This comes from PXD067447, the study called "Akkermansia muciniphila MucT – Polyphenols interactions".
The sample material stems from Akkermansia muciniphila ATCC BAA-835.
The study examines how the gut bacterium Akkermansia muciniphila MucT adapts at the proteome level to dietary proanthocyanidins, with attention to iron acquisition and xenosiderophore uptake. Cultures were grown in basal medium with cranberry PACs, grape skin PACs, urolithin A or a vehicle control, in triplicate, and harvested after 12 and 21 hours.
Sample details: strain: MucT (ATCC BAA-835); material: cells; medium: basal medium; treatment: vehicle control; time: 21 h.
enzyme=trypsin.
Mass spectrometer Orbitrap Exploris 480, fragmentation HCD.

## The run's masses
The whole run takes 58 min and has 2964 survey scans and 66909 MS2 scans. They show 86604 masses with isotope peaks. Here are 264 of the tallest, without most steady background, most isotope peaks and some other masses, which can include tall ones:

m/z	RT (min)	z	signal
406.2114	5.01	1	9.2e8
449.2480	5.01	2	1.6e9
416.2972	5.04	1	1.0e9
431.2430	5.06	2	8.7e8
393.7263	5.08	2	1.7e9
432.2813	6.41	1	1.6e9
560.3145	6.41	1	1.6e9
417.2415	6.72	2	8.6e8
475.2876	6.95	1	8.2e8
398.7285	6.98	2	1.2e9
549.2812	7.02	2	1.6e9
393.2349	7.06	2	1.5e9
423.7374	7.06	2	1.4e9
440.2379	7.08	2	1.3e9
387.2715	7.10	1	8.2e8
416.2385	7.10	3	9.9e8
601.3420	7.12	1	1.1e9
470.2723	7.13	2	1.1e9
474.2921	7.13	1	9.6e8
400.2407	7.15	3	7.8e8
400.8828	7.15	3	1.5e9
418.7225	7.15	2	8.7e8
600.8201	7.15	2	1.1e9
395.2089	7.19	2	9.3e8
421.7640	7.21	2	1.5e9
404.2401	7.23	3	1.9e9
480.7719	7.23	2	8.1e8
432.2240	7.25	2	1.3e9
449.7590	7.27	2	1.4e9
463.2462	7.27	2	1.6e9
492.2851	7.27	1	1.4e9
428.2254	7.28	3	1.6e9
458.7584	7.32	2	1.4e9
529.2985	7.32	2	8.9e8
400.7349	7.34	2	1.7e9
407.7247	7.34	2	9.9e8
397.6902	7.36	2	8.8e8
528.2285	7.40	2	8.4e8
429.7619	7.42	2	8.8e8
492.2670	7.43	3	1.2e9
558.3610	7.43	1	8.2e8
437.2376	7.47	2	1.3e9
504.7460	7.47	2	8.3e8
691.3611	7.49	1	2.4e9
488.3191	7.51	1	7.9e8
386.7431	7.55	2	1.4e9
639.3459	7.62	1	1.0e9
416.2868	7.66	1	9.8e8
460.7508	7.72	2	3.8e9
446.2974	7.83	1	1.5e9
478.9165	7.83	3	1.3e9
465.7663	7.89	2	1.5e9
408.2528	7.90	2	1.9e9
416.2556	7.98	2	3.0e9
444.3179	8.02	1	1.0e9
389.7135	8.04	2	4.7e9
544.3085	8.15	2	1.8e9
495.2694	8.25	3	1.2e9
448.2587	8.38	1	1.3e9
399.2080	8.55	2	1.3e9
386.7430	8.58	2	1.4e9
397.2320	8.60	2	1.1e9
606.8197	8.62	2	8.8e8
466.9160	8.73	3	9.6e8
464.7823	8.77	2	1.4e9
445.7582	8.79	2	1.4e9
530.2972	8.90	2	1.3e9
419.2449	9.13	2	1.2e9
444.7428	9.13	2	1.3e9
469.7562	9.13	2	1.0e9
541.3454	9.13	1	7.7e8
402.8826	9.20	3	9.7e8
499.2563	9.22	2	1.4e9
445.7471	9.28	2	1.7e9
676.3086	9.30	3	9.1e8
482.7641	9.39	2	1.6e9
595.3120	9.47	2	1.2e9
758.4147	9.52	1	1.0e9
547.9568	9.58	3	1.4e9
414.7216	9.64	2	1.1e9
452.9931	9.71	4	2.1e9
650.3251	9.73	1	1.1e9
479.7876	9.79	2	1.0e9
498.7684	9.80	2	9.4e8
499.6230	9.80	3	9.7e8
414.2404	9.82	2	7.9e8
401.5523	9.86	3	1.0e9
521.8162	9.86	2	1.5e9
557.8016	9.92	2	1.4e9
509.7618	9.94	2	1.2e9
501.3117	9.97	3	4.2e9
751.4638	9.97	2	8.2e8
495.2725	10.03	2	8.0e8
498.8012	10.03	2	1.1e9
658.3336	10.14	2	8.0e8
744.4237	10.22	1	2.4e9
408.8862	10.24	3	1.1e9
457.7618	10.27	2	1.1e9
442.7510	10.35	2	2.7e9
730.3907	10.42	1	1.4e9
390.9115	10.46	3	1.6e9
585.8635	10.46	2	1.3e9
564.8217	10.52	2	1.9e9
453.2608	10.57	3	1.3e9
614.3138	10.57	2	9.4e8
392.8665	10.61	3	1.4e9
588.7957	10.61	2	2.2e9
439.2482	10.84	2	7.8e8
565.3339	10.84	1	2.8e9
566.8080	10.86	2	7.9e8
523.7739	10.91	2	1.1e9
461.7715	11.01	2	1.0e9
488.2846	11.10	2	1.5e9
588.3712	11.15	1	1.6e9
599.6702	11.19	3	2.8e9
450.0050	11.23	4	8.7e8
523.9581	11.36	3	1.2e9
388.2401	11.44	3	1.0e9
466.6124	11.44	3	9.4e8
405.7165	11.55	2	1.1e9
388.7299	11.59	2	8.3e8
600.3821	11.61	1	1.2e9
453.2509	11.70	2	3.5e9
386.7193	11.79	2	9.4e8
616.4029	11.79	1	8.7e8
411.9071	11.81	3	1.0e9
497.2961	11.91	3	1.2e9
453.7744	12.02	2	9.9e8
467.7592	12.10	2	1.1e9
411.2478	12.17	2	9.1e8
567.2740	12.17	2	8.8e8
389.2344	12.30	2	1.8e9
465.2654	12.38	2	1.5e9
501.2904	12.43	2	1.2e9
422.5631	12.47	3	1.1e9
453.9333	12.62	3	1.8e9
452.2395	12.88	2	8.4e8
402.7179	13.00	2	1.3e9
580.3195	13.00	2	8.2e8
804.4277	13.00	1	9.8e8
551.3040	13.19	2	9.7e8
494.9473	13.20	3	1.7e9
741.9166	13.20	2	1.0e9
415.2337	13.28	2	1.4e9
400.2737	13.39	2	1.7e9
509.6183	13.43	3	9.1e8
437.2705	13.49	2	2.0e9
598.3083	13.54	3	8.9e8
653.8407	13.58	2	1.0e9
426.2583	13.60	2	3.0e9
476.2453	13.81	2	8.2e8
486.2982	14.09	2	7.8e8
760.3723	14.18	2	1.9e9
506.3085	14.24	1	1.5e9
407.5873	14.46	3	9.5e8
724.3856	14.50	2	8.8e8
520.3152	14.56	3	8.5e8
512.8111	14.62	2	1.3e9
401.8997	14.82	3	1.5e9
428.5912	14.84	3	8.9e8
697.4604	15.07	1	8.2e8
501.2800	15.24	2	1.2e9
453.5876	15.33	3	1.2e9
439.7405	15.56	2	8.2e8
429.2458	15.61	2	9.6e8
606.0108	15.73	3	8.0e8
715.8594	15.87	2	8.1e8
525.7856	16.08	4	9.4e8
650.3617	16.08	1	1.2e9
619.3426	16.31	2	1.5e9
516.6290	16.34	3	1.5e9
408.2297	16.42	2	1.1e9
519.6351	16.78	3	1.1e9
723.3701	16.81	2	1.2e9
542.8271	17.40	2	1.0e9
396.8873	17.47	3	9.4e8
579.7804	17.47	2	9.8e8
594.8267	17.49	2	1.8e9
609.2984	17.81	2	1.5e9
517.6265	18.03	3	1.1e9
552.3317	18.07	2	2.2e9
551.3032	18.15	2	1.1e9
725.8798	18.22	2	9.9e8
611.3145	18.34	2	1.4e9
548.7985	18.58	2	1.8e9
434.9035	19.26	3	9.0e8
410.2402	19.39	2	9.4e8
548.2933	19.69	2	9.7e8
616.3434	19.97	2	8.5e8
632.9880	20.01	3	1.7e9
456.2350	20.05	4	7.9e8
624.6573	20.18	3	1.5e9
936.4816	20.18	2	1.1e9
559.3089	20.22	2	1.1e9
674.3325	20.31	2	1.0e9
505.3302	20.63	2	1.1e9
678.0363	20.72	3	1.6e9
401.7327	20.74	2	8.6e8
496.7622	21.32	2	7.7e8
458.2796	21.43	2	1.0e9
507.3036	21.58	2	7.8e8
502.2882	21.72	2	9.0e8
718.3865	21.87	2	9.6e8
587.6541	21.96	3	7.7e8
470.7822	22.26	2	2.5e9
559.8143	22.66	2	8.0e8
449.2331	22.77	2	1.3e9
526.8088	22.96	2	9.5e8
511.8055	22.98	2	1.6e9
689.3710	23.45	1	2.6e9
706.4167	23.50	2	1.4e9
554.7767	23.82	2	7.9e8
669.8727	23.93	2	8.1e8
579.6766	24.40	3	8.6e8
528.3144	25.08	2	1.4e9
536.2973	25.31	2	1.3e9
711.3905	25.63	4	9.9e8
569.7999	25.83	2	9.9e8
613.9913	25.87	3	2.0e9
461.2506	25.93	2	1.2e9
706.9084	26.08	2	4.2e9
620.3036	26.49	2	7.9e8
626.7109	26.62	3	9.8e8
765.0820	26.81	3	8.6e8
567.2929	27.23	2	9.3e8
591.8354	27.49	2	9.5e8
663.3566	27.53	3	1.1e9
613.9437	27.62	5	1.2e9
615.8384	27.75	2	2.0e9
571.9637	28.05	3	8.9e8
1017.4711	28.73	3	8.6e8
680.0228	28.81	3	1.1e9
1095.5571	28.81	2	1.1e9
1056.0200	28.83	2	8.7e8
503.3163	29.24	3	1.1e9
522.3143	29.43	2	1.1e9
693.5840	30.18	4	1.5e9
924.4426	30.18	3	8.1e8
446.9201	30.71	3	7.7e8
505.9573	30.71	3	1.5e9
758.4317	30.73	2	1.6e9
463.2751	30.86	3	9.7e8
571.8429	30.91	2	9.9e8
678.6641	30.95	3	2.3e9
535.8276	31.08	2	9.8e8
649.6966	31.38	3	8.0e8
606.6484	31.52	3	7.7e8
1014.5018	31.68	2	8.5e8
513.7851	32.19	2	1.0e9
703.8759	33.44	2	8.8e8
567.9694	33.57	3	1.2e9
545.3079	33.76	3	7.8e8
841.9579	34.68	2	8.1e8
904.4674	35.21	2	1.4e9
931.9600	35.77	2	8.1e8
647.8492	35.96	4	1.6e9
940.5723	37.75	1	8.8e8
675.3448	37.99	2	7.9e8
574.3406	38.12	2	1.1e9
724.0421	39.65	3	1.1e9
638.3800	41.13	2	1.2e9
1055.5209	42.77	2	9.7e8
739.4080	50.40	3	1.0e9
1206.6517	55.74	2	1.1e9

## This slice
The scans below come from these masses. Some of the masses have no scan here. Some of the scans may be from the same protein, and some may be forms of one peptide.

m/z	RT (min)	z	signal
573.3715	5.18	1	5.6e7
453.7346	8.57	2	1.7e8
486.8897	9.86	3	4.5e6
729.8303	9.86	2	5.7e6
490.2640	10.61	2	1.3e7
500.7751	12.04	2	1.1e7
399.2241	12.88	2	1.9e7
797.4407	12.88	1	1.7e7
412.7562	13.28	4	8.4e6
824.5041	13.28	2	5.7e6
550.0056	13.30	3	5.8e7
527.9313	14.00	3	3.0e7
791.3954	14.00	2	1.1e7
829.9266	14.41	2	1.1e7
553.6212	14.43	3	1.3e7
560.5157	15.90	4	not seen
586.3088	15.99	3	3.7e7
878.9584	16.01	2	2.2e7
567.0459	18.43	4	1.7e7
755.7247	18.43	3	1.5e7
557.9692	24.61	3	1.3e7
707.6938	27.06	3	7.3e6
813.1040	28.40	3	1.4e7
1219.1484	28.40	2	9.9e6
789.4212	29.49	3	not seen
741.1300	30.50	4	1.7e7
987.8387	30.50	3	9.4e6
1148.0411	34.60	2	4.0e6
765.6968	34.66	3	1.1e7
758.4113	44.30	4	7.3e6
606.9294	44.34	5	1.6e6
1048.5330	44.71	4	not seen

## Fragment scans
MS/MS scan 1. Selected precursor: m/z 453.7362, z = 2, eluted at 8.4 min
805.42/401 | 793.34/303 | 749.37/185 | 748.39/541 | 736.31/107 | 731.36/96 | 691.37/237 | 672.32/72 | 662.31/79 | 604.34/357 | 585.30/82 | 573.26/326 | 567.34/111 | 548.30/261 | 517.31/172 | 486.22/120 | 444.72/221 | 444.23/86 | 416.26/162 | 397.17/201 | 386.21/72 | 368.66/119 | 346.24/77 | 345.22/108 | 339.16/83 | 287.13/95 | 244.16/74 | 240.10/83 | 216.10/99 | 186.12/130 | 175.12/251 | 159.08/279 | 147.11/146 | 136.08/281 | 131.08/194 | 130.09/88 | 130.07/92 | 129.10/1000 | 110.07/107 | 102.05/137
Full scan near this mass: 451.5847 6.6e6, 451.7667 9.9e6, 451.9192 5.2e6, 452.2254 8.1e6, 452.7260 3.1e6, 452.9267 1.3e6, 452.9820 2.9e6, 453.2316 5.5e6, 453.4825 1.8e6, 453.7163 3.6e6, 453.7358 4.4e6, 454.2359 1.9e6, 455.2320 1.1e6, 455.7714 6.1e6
Ranked matches:
- TGGSSTAGLR | 0.99
From: Glycosyl transferase family 2 (Amuc_2081, B2UPB9)
Identified fragments: 748.39 (y8), 805.42 (y9), 604.34 (y6), 159.08 (b2), 175.12 (y1), 691.37 (y7), 131.08 (a2), 517.31 (y5), 416.26 (y4), 345.22 (y3), 216.10 (b3)

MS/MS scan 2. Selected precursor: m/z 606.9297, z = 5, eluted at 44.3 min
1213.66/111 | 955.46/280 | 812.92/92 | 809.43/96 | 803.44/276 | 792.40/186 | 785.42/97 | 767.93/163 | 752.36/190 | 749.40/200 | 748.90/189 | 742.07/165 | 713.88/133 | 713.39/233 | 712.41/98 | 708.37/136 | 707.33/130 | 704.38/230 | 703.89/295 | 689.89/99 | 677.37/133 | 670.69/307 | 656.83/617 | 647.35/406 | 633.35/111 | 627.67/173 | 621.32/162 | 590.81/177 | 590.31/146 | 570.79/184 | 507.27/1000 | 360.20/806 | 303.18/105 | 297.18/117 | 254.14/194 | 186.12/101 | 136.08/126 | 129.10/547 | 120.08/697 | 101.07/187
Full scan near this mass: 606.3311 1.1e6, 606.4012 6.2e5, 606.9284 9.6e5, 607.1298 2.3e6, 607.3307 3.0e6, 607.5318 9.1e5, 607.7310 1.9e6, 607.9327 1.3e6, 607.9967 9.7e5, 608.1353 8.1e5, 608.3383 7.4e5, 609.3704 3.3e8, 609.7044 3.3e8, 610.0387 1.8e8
Ranked matches:
- KYTDIMKTQALIQALTAGKYDAVFGGAR | 0.99
From: Sulfate adenylyltransferase subunit 2 (cysD, B2URN8)
Identified fragments: 507.27 (y5), 360.20 (y4), 120.08 (imm(F)), 656.83 (y13++), 647.35 (b11++), 703.89 (b12++), 955.46 (y9), 803.44 (b14++), 749.40 (y15++ isotope), 254.14 (y5++), 752.36 (b6), 748.90 (y15++), 101.07 (imm(Q)), 792.40 (y8), 570.79 (y11++), 590.81 (b10++), 621.32 (b5), 677.37 (y7), 136.08 (imm(Y)), 303.18 (y3), 186.12 (internal GK), 785.42 (b21+++), 812.92 (y16++)

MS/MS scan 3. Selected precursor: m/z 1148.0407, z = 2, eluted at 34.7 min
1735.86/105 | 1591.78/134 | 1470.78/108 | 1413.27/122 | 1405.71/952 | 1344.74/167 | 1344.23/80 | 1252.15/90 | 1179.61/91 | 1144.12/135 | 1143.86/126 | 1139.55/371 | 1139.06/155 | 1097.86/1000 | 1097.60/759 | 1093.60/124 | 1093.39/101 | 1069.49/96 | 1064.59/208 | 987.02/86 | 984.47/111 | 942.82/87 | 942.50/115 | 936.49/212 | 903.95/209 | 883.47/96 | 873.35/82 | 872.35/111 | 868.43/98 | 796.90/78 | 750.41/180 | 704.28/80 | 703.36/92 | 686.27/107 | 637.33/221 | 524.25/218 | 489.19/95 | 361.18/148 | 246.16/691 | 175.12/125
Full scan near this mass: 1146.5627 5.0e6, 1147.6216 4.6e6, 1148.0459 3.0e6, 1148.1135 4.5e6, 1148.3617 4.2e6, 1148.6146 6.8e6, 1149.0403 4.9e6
Ranked matches:
- ASTNDAGSWPEDKWLLYDAR | 0.99
From: exo-alpha-sialidase (Amuc_1835, B2UN42)
Identified fragments: 1405.71 (y11), 246.16 (y2), 637.33 (y5), 524.25 (y4), 936.49 (y7), 903.95 (y15++), 1064.59 (y8), 750.41 (y6), 361.18 (y3), 1591.78 (y12), 175.12 (y1), 872.35 (b9-H2O), 686.27 (b8-H2O), 1735.86 (y14), 868.43 (y14++), 489.19 (b5), 703.36 (y11++), 1179.61 (y9), 873.35 (b9-NH3), 704.28 (b8)

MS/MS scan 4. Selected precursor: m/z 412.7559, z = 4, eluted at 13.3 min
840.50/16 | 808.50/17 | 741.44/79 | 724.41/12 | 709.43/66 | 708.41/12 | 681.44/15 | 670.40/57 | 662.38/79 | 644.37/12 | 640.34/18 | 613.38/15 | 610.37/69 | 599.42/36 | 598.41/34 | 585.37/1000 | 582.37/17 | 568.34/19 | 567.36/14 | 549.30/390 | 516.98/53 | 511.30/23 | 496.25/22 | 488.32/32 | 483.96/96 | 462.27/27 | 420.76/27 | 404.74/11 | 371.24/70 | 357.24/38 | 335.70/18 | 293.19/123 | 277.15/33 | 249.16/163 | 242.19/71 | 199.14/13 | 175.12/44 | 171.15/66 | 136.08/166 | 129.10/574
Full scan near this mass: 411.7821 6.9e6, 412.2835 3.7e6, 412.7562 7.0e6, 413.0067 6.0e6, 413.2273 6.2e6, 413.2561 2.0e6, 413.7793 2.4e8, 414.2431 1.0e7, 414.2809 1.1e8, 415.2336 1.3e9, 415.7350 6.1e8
Ranked matches:
- VVVRPASVVAGNKPVR | 0.99
From: exo-alpha-sialidase (Amuc_1835, B2UN42)
Identified fragments: 483.96 (y14+++), 741.44 (y7), 709.43 (b7), 171.15 (a2), 670.40 (y6), 516.98 (y15+++), 175.12 (y1), 420.76 (y8++), 335.70 (y6++), 808.50 (b8), 840.50 (y8), 613.38 (y5), 681.44 (a7), 199.14 (b2), 724.41 (y7-NH3)

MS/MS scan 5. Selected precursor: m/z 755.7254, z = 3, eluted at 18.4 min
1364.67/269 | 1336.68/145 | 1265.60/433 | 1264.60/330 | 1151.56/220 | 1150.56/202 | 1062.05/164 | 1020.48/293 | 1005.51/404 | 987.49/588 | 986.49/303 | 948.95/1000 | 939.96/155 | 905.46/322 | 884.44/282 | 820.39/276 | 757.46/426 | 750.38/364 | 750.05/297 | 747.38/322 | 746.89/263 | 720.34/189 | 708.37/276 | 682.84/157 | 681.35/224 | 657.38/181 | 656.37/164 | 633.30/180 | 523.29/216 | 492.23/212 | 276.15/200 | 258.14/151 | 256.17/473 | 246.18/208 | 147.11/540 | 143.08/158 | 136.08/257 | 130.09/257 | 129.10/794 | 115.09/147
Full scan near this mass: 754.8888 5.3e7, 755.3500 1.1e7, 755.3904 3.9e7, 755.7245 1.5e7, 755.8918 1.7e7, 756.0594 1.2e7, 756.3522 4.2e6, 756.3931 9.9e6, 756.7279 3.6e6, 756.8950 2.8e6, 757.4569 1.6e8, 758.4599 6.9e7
Ranked matches:
- AALLEKYDVNKDGKLDSEEK | 0.99
From: Uncharacterized protein (CXT95_05930, A0A2N8IDS2)
Identified fragments: 129.10 (y1-H2O), 147.11 (y1), 256.17 (b3), 1005.51 (y17++), 905.46 (y8), 750.05 (prec-NH3+++), 1020.48 (y9), 884.44 (y15++), 708.37 (y18+++), 820.39 (y14++), 136.08 (imm(Y)), 130.09 (y1-NH3), 681.35 (y12++), 492.23 (y4), 276.15 (y2), 720.34 (y6), 1062.05 (y18++), 143.08 (b2), 939.96 (y16-H2O++), 258.14 (y2-H2O), 115.09 (a2)

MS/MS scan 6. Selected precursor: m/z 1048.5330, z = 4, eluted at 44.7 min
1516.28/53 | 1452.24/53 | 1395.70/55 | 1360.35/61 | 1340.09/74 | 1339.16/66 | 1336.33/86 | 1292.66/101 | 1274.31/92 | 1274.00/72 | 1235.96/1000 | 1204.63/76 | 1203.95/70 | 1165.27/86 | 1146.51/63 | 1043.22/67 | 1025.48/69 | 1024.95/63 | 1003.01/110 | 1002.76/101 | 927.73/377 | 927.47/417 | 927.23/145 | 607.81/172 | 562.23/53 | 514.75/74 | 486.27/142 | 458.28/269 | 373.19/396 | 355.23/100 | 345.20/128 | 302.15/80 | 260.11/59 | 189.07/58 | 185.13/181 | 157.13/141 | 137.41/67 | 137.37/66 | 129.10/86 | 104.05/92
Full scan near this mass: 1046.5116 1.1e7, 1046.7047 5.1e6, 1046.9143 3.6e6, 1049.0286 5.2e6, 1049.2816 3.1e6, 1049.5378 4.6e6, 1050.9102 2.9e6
Ranked matches: no confident match

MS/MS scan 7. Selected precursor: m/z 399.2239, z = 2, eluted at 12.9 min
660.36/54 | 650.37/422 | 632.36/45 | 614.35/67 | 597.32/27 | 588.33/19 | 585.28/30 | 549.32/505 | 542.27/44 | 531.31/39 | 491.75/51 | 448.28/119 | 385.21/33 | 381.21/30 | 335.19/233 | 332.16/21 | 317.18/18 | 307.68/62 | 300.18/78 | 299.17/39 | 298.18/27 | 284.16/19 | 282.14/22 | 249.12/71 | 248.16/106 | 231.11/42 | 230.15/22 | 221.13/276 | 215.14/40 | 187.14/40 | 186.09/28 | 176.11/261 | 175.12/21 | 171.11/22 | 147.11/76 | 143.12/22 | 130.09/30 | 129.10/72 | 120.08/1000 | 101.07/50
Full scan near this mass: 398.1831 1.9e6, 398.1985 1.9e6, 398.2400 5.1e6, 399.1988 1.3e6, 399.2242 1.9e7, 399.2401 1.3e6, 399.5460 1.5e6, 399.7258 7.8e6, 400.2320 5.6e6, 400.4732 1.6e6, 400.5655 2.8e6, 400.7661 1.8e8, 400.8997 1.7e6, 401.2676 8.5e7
Ranked matches:
- FTTLSTK | 0.99
From: exo-alpha-sialidase (Amuc_1835, B2UN42)
Identified fragments: 120.08 (imm(F)), 549.32 (y5), 650.37 (y6), 221.13 (a2), 335.19 (y3), 448.28 (y4), 248.16 (y2), 147.11 (y1), 129.10 (y1-H2O), 249.12 (b2), 632.36 (y6-H2O), 231.11 (b2-H2O), 187.14 (internal TL-CO), 215.14 (internal TL), 531.31 (y5-H2O), 130.09 (y1-NH3), 230.15 (y2-H2O), 332.16 (b3-H2O), 317.18 (y3-H2O)

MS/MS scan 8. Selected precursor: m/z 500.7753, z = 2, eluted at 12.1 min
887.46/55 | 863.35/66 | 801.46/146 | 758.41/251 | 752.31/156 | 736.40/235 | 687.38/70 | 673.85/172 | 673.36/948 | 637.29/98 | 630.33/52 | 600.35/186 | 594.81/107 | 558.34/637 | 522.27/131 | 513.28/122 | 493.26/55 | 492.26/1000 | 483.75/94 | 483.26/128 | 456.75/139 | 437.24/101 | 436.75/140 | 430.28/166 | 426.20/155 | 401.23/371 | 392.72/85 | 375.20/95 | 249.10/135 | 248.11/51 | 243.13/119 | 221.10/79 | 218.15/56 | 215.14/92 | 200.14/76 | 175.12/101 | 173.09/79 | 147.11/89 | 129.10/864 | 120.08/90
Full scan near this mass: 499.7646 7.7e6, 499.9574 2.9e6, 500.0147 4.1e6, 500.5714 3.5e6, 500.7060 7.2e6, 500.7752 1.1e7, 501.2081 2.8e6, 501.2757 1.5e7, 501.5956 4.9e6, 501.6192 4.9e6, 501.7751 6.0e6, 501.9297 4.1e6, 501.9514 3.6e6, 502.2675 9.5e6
Ranked matches:
- IEASVPAGTR | 0.99
From: exo-alpha-sialidase (Amuc_1835, B2UN42)
Identified fragments: 492.26 (prec-NH3++), 758.41 (y8), 600.35 (y6), 243.13 (b2), 175.12 (y1), 215.14 (a2), 687.38 (y7), 887.46 (y9)

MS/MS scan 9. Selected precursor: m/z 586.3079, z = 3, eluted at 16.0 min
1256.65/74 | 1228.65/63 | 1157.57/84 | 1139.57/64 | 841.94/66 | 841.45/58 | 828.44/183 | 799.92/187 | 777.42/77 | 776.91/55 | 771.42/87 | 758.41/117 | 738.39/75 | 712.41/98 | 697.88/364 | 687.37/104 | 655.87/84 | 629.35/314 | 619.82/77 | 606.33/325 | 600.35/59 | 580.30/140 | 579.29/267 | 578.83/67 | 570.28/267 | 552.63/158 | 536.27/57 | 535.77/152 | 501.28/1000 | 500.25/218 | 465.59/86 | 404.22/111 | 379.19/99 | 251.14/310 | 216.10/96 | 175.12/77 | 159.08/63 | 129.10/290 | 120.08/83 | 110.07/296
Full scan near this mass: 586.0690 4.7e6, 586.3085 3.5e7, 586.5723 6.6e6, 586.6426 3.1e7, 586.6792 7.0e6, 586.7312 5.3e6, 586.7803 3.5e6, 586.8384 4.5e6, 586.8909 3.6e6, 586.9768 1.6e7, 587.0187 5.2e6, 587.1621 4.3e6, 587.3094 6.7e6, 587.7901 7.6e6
Compared with scan 8, this peptide measures about 756.37 Da heavier. Recurring here: scan 8's y1, y6, y7 and y8.
Ranked matches:
- TGGFHTRIEASVPAGTR | 0.99
From: exo-alpha-sialidase (Amuc_1835, B2UN42)
Identified fragments: 501.28 (y5), 697.88 (y13++), 629.35 (y12++), 251.14 (y5++), 110.07 (imm(H)), 570.28 (b11-H2O++), 579.29 (b11++), 500.25 (b9++), 799.92 (y15++), 828.44 (y16++), 552.63 (y16+++), 535.77 (b10++), 580.30 (prec-H2O+++), 758.41 (y8), 404.22 (y4), 687.37 (y7), 379.19 (b7++), 216.10 (b3), 771.42 (y14++), 1157.57 (b11), 120.08 (imm(F)), 619.82 (b12-H2O++), 175.12 (y1), 1256.65 (b12), 578.83 (y11++), 1139.57 (b11-H2O), 1228.65 (a12), 159.08 (b2), 600.35 (y6)

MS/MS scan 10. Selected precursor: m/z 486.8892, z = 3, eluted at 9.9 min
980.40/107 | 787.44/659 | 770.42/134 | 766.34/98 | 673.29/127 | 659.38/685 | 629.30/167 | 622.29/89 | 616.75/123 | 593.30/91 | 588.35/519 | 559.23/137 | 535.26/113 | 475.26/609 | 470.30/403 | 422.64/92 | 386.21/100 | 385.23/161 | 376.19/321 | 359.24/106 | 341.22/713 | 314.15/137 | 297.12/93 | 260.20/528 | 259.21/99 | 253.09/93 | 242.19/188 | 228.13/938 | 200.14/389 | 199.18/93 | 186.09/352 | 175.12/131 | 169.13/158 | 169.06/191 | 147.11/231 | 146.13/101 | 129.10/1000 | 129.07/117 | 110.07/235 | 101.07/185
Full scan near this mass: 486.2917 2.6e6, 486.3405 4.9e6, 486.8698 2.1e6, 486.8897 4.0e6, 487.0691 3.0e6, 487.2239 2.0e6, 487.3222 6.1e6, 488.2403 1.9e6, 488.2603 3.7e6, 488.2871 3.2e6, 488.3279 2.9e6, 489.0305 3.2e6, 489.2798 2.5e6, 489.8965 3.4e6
Ranked matches:
- IIDHDGDASMEQK | 0.90
From: Sulfate adenylyltransferase subunit 2 (cysD, B2URN8)
Identified fragments: 129.10 (y1-H2O), 110.07 (imm(H)), 147.11 (y1), 101.07 (imm(Q)), 559.23 (y10++), 673.29 (y12++), 616.75 (y11++), 535.26 (y4), 980.40 (y9), 386.21 (y3-H2O), 766.34 (b7), 199.18 (a2), 622.29 (y5)

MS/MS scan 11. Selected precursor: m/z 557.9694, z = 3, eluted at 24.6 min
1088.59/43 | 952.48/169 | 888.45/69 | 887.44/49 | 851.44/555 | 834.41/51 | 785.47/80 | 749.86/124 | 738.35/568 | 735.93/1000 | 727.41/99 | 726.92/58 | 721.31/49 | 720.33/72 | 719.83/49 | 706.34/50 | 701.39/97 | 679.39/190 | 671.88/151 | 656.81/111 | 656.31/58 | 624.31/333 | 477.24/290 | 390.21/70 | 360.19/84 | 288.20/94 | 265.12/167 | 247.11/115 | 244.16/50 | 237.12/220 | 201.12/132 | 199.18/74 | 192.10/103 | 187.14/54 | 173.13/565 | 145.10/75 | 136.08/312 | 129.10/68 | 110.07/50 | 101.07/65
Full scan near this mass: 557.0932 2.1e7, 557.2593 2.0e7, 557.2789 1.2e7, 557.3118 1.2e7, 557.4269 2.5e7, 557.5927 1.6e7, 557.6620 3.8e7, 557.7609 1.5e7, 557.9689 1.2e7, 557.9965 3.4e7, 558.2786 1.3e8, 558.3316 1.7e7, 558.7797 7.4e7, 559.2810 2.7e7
Ranked matches:
- IAIDDSKIDPSLGATR | 0.60
From: exo-alpha-sialidase (Amuc_1835, B2UN42), if the peptide is right
Identified fragments: 477.24 (b9-H2O++), 701.39 (y7)
Likely also present: YTLNFSSGAR (2+, m/z 558.28): 265.12 (b2), 390.21 (y4), 624.31 (y6), 738.35 (y7), 851.44 (y8), 952.48 (y9)

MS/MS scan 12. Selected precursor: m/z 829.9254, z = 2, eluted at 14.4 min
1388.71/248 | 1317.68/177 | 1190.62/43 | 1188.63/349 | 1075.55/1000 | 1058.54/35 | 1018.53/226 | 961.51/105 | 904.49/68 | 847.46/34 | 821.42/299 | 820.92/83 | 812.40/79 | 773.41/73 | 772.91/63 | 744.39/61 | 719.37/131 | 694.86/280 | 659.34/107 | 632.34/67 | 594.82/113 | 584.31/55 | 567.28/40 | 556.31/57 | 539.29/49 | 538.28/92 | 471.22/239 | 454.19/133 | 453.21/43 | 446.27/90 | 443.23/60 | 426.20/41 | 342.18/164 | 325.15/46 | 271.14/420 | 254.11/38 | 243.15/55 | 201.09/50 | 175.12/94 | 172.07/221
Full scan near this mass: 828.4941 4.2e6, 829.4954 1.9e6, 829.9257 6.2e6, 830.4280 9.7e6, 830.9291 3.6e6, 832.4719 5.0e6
Ranked matches:
- NGVAEIGGGGKSGEASLR | 0.99
From: exo-alpha-sialidase (Amuc_1835, B2UN42)
Identified fragments: 1075.55 (y12), 271.14 (b3), 1188.63 (y13), 821.42 (prec-NH3++), 694.86 (y15++), 1388.71 (y15), 471.22 (b5), 1018.53 (y11), 172.07 (b2), 1317.68 (y14), 342.18 (b4), 454.19 (b5-NH3), 719.37 (y7), 594.82 (y13++), 659.34 (y14++), 961.51 (y10), 175.12 (y1), 538.28 (y12++), 446.27 (y4), 820.92 (prec-H2O++), 773.41 (y17++ isotope), 904.49 (y9), 632.34 (y6), 772.91 (y17++), 744.39 (y16++), 443.23 (a5), 556.31 (a6), 243.15 (a3), 584.31 (b6), 201.09 (internal AE), 325.15 (b4-NH3), 453.21 (b5-H2O), 567.28 (b6-NH3), 254.11 (b3-NH3), 847.46 (y8)

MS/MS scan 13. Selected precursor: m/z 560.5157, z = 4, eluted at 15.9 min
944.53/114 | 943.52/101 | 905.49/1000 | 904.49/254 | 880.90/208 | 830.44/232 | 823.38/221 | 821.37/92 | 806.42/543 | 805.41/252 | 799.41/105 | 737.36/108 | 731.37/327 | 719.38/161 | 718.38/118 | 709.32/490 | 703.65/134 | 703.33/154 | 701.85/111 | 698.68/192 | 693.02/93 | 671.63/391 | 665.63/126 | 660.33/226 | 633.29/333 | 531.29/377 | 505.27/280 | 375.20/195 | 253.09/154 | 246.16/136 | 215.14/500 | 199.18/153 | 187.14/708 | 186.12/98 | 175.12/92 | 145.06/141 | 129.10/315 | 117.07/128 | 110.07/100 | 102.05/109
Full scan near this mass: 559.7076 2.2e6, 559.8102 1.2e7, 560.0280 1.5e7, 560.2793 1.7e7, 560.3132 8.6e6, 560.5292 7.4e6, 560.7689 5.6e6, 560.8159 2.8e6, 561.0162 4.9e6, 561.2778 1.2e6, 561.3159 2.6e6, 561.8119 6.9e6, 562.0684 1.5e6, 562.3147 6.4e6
Ranked matches:
- IIDHDGDASMEQKKREGYF | 0.90
From: Sulfate adenylyltransferase subunit 2 (cysD, B2URN8)
Identified fragments: 709.32 (y18+++), 671.63 (y17+++), 633.29 (y16+++), 823.38 (y14++), 880.90 (y15++), 199.18 (a2), 701.85 (y11++), 102.05 (imm(E)), 737.36 (y12++), 799.41 (y6), 110.07 (imm(H))
Likely also present: GSGDRYGQNSSGKLVAEGVEAR (4+, m/z 560.03): 145.06 (b2), 175.12 (y1), 246.16 (y2), 375.20 (y3), 531.29 (y5), 660.33 (y6), 731.37 (y7), 830.44 (y8), 943.52 (y9)

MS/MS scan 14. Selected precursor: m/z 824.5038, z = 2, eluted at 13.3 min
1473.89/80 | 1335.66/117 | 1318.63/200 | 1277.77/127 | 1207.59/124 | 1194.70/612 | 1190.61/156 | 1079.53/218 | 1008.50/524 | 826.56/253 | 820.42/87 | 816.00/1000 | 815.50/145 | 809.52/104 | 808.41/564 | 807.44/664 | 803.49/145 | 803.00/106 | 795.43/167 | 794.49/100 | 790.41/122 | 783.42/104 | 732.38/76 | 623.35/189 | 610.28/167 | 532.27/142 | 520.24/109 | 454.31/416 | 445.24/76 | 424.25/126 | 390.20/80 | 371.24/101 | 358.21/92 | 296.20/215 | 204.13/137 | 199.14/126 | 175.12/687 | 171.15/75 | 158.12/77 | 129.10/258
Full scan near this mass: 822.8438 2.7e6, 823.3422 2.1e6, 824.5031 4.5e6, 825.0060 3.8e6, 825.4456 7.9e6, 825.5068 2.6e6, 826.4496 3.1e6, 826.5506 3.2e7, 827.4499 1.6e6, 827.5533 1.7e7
Ranked matches:
- VVVRPASVVAGNKPVR | 0.90
From: exo-alpha-sialidase (Amuc_1835, B2UN42)
Identified fragments: 175.12 (y1), 1194.70 (y12), 454.31 (b4), 815.50 (prec-H2O++), 1277.77 (b13), 199.14 (b2), 371.24 (y3), 1473.89 (b15), 171.15 (a2)

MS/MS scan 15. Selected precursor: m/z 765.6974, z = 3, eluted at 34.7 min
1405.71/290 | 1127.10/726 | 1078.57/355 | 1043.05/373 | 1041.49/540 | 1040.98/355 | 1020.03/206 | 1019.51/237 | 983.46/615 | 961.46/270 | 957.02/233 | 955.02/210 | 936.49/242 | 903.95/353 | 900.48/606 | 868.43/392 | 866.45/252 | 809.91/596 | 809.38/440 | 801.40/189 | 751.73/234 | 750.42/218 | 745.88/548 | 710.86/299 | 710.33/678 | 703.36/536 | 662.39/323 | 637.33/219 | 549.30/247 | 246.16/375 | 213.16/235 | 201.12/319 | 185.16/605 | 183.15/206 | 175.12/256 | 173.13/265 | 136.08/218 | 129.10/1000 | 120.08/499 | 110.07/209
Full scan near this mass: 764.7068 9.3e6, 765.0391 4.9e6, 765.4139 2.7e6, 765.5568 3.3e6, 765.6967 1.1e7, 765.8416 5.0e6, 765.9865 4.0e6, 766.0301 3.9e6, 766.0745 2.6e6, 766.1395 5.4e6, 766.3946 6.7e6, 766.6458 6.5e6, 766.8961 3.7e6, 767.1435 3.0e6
The same neutral mass as scan 3, in a different charge state and at about the same time. Recurring here: scan 3's y2, y5, y6, y7, y11, y11++, y14++ and y15++.
Ranked matches:
- ASTNDAGSWPEDKWLLYDAR | 0.90
From: exo-alpha-sialidase (Amuc_1835, B2UN42)
Identified fragments: 703.36 (y11++), 868.43 (y14++), 246.16 (y2), 903.95 (y15++), 1405.71 (y11), 961.46 (y16++), 175.12 (y1), 936.49 (y7), 637.33 (y5), 136.08 (imm(Y)), 750.42 (y6)

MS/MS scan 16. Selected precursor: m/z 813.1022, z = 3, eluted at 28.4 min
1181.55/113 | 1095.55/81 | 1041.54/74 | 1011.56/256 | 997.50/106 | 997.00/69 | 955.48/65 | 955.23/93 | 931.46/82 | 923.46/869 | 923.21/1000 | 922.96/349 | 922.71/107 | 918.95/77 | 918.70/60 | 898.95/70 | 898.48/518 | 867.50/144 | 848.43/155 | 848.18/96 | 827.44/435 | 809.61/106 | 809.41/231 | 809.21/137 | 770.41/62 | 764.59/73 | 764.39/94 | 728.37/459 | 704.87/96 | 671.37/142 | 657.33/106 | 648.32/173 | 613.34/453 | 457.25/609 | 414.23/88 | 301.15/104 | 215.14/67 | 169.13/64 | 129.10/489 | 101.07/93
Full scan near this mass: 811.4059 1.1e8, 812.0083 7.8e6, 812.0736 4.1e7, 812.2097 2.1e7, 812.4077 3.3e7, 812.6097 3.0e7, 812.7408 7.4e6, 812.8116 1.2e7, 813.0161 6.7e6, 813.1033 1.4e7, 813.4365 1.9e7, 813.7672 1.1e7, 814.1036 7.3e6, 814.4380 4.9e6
Ranked matches:
- TAQLKEPVC[Propionamide]QGSLLAVDGVPGAGR | 0.90
From: exo-alpha-sialidase (Amuc_1835, B2UN42)
Identified fragments: 457.25 (y5), 898.48 (y10), 728.37 (y8), 613.34 (y7), 827.44 (y9), 1011.56 (y11), 648.32 (b12-H2O++), 867.50 (b8), 671.37 (b6), 657.33 (b12++), 301.15 (b3), 704.87 (b13-H2O++), 101.07 (imm(Q)), 414.23 (b4), 1041.54 (b9), 770.41 (b14++)

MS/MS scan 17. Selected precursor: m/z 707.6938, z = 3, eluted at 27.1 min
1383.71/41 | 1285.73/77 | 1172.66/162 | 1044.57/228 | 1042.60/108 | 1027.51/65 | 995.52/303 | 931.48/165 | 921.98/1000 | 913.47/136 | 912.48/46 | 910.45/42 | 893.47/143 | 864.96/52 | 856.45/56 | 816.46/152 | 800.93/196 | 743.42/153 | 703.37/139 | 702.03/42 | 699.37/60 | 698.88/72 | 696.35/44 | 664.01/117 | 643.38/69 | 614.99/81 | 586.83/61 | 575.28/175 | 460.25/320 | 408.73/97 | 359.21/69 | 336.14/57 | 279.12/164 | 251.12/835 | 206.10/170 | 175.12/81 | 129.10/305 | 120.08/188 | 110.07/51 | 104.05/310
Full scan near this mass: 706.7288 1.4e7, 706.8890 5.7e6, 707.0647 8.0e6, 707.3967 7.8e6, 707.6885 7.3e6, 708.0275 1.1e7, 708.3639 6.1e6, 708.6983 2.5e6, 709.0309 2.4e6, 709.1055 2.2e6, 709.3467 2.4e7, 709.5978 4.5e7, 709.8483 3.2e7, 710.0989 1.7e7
Ranked matches:
- MFGGQDAELKLDLKDTPSR | 0.99
From: exo-alpha-sialidase (Amuc_1835, B2UN42)
Identified fragments: 921.98 (y17++), 251.12 (a2), 460.25 (y4), 104.05 (imm(M)), 995.52 (y18++), 1044.57 (y9), 800.93 (y14++), 120.08 (imm(F)), 575.28 (y5), 931.48 (y8), 279.12 (b2), 1172.66 (y10), 743.42 (y13++), 816.46 (y7), 893.47 (y16++), 703.37 (y6), 913.47 (y8-H2O), 664.01 (y18+++), 408.73 (y7++), 614.99 (y17+++), 175.12 (y1), 359.21 (y3), 643.38 (y11++), 586.83 (y10++), 336.14 (b3), 856.45 (y15-NH3++), 864.96 (y15++)

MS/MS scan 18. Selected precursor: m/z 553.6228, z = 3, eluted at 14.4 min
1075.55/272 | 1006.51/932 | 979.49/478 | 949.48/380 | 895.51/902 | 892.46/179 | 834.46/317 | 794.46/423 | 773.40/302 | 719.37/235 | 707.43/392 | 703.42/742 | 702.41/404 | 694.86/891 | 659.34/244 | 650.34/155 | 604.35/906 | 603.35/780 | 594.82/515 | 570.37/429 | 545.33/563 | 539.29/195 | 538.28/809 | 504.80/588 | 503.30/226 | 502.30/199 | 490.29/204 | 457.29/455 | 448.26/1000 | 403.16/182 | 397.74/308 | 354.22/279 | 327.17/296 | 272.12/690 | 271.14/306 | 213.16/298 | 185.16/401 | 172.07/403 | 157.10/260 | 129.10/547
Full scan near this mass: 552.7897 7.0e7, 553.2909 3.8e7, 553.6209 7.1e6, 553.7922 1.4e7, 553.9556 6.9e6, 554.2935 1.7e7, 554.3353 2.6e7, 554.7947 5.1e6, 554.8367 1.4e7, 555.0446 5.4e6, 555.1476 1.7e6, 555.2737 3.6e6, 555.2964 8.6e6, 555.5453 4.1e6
Same neutral mass as scan 12, in a different charge state and at about the same time. Shared peaks include that scan's b2, b3, y7, y12, y12++, y13++, y14++ and y15++.
Ranked matches:
- NGVAEIGGGGKSGEASLR | 0.90
From: exo-alpha-sialidase (Amuc_1835, B2UN42)
Identified fragments: 694.86 (y15++), 538.28 (y12++), 594.82 (y13++), 172.07 (b2), 271.14 (b3), 1075.55 (y12), 659.34 (y14++), 719.37 (y7), 650.34 (y14-H2O++)
Likely also present: VGDMVTGQVAK (2+, m/z 552.79): 157.10 (b2), 272.12 (b3), 403.16 (b4), 603.35 (y6), 702.41 (y7)

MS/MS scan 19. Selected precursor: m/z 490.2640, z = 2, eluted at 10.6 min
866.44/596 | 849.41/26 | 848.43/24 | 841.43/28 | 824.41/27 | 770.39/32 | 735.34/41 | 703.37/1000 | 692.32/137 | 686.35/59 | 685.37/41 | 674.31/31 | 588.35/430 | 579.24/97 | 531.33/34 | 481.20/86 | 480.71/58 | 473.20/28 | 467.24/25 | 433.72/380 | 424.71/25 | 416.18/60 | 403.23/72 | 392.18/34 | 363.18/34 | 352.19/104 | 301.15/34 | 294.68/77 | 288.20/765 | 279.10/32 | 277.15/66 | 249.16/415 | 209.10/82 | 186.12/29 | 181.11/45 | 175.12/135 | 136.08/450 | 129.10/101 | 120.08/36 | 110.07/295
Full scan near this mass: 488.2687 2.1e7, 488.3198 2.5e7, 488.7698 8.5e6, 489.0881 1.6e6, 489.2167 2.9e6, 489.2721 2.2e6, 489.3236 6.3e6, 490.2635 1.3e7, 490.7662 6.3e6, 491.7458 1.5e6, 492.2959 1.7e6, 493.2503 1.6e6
Ranked matches:
- IYDGKDIR | 0.99
From: exo-alpha-sialidase (Amuc_1835, B2UN42)
Identified fragments: 703.37 (y6), 288.20 (y2), 866.44 (y7), 136.08 (imm(Y)), 588.35 (y5), 249.16 (a2), 433.72 (y7++), 692.32 (b6), 175.12 (y1), 352.19 (y6++), 294.68 (y5++), 403.23 (y3), 277.15 (b2), 416.18 (internal DGKD), 686.35 (y6-NH3), 685.37 (y6-H2O), 301.15 (internal DGK), 392.18 (b3), 531.33 (y4), 279.10 (internal YD), 674.31 (b6-H2O), 186.12 (internal GK), 849.41 (y7-NH3), 424.71 (y7-H2O++), 848.43 (y7-H2O)

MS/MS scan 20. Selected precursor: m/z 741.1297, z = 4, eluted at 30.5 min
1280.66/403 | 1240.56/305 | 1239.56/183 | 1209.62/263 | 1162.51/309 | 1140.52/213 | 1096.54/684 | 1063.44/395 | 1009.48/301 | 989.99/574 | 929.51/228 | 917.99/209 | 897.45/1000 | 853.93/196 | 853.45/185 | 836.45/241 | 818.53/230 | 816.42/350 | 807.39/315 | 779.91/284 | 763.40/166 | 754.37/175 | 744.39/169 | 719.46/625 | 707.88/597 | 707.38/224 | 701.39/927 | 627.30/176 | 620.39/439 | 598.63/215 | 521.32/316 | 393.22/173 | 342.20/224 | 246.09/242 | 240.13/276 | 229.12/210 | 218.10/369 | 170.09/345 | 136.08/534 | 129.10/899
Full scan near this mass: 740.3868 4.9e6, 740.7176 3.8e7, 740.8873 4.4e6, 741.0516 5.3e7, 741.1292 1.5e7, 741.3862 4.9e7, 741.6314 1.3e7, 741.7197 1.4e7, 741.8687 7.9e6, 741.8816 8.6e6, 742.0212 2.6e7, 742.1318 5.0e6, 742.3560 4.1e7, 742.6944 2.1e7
Ranked matches:
- STDGGRTWSDVKIAIDDSKIDPSLGATR | 0.90
From: exo-alpha-sialidase (Amuc_1835, B2UN42)
Identified fragments: 701.39 (y7), 1063.44 (b10), 816.42 (y8), 1162.51 (b11), 779.91 (y15++), 836.45 (y16++), 929.51 (y9), 754.37 (b21+++), 744.39 (y14++)
Likely also present: GSLEKYEPYGDYVVVKFAR (3+, m/z 740.72): 393.22 (y3), 521.32 (y4), 620.39 (y5), 719.46 (y6), 807.39 (b7), 1239.56 (b11)

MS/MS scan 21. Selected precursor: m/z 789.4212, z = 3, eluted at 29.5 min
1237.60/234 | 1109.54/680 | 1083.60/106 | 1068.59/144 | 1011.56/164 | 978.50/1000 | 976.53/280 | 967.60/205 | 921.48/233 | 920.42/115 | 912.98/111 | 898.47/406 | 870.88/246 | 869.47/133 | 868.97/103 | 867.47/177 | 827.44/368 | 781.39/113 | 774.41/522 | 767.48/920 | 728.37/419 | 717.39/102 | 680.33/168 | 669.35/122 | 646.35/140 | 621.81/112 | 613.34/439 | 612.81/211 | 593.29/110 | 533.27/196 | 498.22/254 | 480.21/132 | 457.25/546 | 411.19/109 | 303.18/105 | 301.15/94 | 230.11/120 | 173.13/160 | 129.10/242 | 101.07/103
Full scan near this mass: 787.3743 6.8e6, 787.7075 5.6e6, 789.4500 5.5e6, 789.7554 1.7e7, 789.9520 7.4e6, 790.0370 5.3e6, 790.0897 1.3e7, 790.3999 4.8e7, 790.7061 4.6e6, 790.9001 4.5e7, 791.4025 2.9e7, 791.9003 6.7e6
Against scan 16, the neutral mass is about 71.04 Da lighter. The peaks in common include that scan's b3, y5, y7, y8, y9, y10 and y11. Shifted by that mass, divided by the ion's charge: scan 16's b12++ to 621.81.
Ranked matches:
- TAQLKEPVCQGSLLAVDGVPGAGR | 0.90
From: exo-alpha-sialidase (Amuc_1835, B2UN42)
Identified fragments: 457.25 (y5), 613.34 (y7), 728.37 (y8), 898.47 (y10), 827.44 (y9), 612.81 (b12-H2O++), 1011.56 (y11), 669.35 (b13-H2O++), 621.81 (b12++), 303.18 (y3), 101.07 (imm(Q)), 301.15 (b3)
Likely also present: LGATQMGFGAITEQR (2+, m/z 790.40): 533.27 (y4), 646.35 (y5), 717.39 (y6), 774.41 (y7), 921.48 (y8), 978.50 (y9), 1109.54 (y10), 1237.60 (y11)

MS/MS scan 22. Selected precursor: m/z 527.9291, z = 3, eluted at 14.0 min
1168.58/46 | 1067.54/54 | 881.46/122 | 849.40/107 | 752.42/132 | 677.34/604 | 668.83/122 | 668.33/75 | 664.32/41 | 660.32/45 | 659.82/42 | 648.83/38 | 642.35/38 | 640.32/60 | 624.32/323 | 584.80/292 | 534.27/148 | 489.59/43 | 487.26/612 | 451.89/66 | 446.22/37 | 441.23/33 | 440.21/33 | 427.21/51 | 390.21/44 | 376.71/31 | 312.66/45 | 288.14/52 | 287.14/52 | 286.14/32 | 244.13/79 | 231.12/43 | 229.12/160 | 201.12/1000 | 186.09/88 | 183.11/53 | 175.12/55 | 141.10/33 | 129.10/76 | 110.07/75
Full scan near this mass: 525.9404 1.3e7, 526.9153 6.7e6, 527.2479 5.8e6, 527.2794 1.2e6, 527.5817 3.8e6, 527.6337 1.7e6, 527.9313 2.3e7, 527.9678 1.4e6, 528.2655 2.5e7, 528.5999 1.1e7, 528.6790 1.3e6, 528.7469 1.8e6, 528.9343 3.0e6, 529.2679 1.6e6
Ranked matches:
- DLGQTWEKHPTNR | 0.99
From: exo-alpha-sialidase (Amuc_1835, B2UN42)
Identified fragments: 201.12 (a2), 487.26 (y4), 677.34 (y11++), 624.32 (y5), 584.80 (y9++), 229.12 (b2), 534.27 (y8++), 752.42 (y6), 668.83 (y11-NH3++), 881.46 (y7), 186.09 (internal GQ), 244.13 (y4++), 110.07 (imm(H)), 668.33 (y11-H2O++), 451.89 (y11+++), 640.32 (y10-NH3++), 175.12 (y1), 1067.54 (y8), 287.14 (internal GQT), 288.14 (internal TW), 1168.58 (y9), 312.66 (y5++), 390.21 (y3), 489.59 (y12+++), 648.83 (y10++), 441.23 (y7++), 286.14 (b3), 376.71 (y6++)

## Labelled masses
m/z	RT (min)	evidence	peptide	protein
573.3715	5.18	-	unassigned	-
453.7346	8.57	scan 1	TGGSSTAGLR	Glycosyl transferase family 2 (B2UPB9)
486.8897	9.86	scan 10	IIDHDGDASMEQK	cysD
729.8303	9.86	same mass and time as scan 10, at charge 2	IIDHDGDASMEQK	cysD
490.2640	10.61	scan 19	IYDGKDIR	exo-alpha-sialidase (B2UN42)
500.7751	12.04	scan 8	IEASVPAGTR	exo-alpha-sialidase (B2UN42)
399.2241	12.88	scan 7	FTTLSTK	exo-alpha-sialidase (B2UN42)
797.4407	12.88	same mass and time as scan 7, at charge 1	FTTLSTK	exo-alpha-sialidase (B2UN42)
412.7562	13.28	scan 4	VVVRPASVVAGNKPVR	exo-alpha-sialidase (B2UN42)
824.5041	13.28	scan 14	VVVRPASVVAGNKPVR	exo-alpha-sialidase (B2UN42)
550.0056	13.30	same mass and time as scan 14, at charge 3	VVVRPASVVAGNKPVR	exo-alpha-sialidase (B2UN42)
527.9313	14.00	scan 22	DLGQTWEKHPTNR	exo-alpha-sialidase (B2UN42)
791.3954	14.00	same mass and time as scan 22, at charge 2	DLGQTWEKHPTNR	exo-alpha-sialidase (B2UN42)
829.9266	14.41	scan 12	NGVAEIGGGGKSGEASLR	exo-alpha-sialidase (B2UN42)
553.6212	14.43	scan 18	NGVAEIGGGGKSGEASLR	exo-alpha-sialidase (B2UN42)
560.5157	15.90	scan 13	IIDHDGDASMEQKKREGYF	cysD
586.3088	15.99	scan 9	TGGFHTRIEASVPAGTR	exo-alpha-sialidase (B2UN42)
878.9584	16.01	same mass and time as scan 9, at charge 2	TGGFHTRIEASVPAGTR	exo-alpha-sialidase (B2UN42)
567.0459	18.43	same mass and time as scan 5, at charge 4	AALLEKYDVNKDGKLDSEEK	Uncharacterized protein (A0A2N8IDS2)
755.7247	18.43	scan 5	AALLEKYDVNKDGKLDSEEK	Uncharacterized protein (A0A2N8IDS2)
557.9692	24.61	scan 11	IAIDDSKIDPSLGATR (uncertain)	exo-alpha-sialidase (B2UN42), if the peptide is right
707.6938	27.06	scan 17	MFGGQDAELKLDLKDTPSR	exo-alpha-sialidase (B2UN42)
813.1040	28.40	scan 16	TAQLKEPVC[Propionamide]QGSLLAVDGVPGAGR	exo-alpha-sialidase (B2UN42)
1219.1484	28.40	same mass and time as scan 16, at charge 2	TAQLKEPVC[Propionamide]QGSLLAVDGVPGAGR	exo-alpha-sialidase (B2UN42)
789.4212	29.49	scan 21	TAQLKEPVCQGSLLAVDGVPGAGR	exo-alpha-sialidase (B2UN42)
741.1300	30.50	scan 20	STDGGRTWSDVKIAIDDSKIDPSLGATR	exo-alpha-sialidase (B2UN42)
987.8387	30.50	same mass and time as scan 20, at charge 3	STDGGRTWSDVKIAIDDSKIDPSLGATR	exo-alpha-sialidase (B2UN42)
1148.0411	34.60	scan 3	ASTNDAGSWPEDKWLLYDAR	exo-alpha-sialidase (B2UN42)
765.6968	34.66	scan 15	ASTNDAGSWPEDKWLLYDAR	exo-alpha-sialidase (B2UN42)
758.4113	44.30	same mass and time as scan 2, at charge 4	KYTDIMKTQALIQALTAGKYDAVFGGAR	cysD
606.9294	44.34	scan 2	KYTDIMKTQALIQALTAGKYDAVFGGAR	cysD
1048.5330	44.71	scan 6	unassigned	-

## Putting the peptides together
- Scans 2, 10 and 13: 3 peptides of Sulfate adenylyltransferase subunit 2 (cysD, B2URN8). These scans cover residues 110-137 and 285-303 of its 303 residues.
- Scans 3, 4, 7, 8, 9, 12, 14, 15, 16, 17, 18, 19, 20, 21 and 22: 11 peptides of exo-alpha-sialidase (Amuc_1835, B2UN42). These scans cover residues 30-36, 44-80, 112-136, 292-307, 371-398, 556-592 and 612-631 of its 674 residues. Scan 11 may belong here too.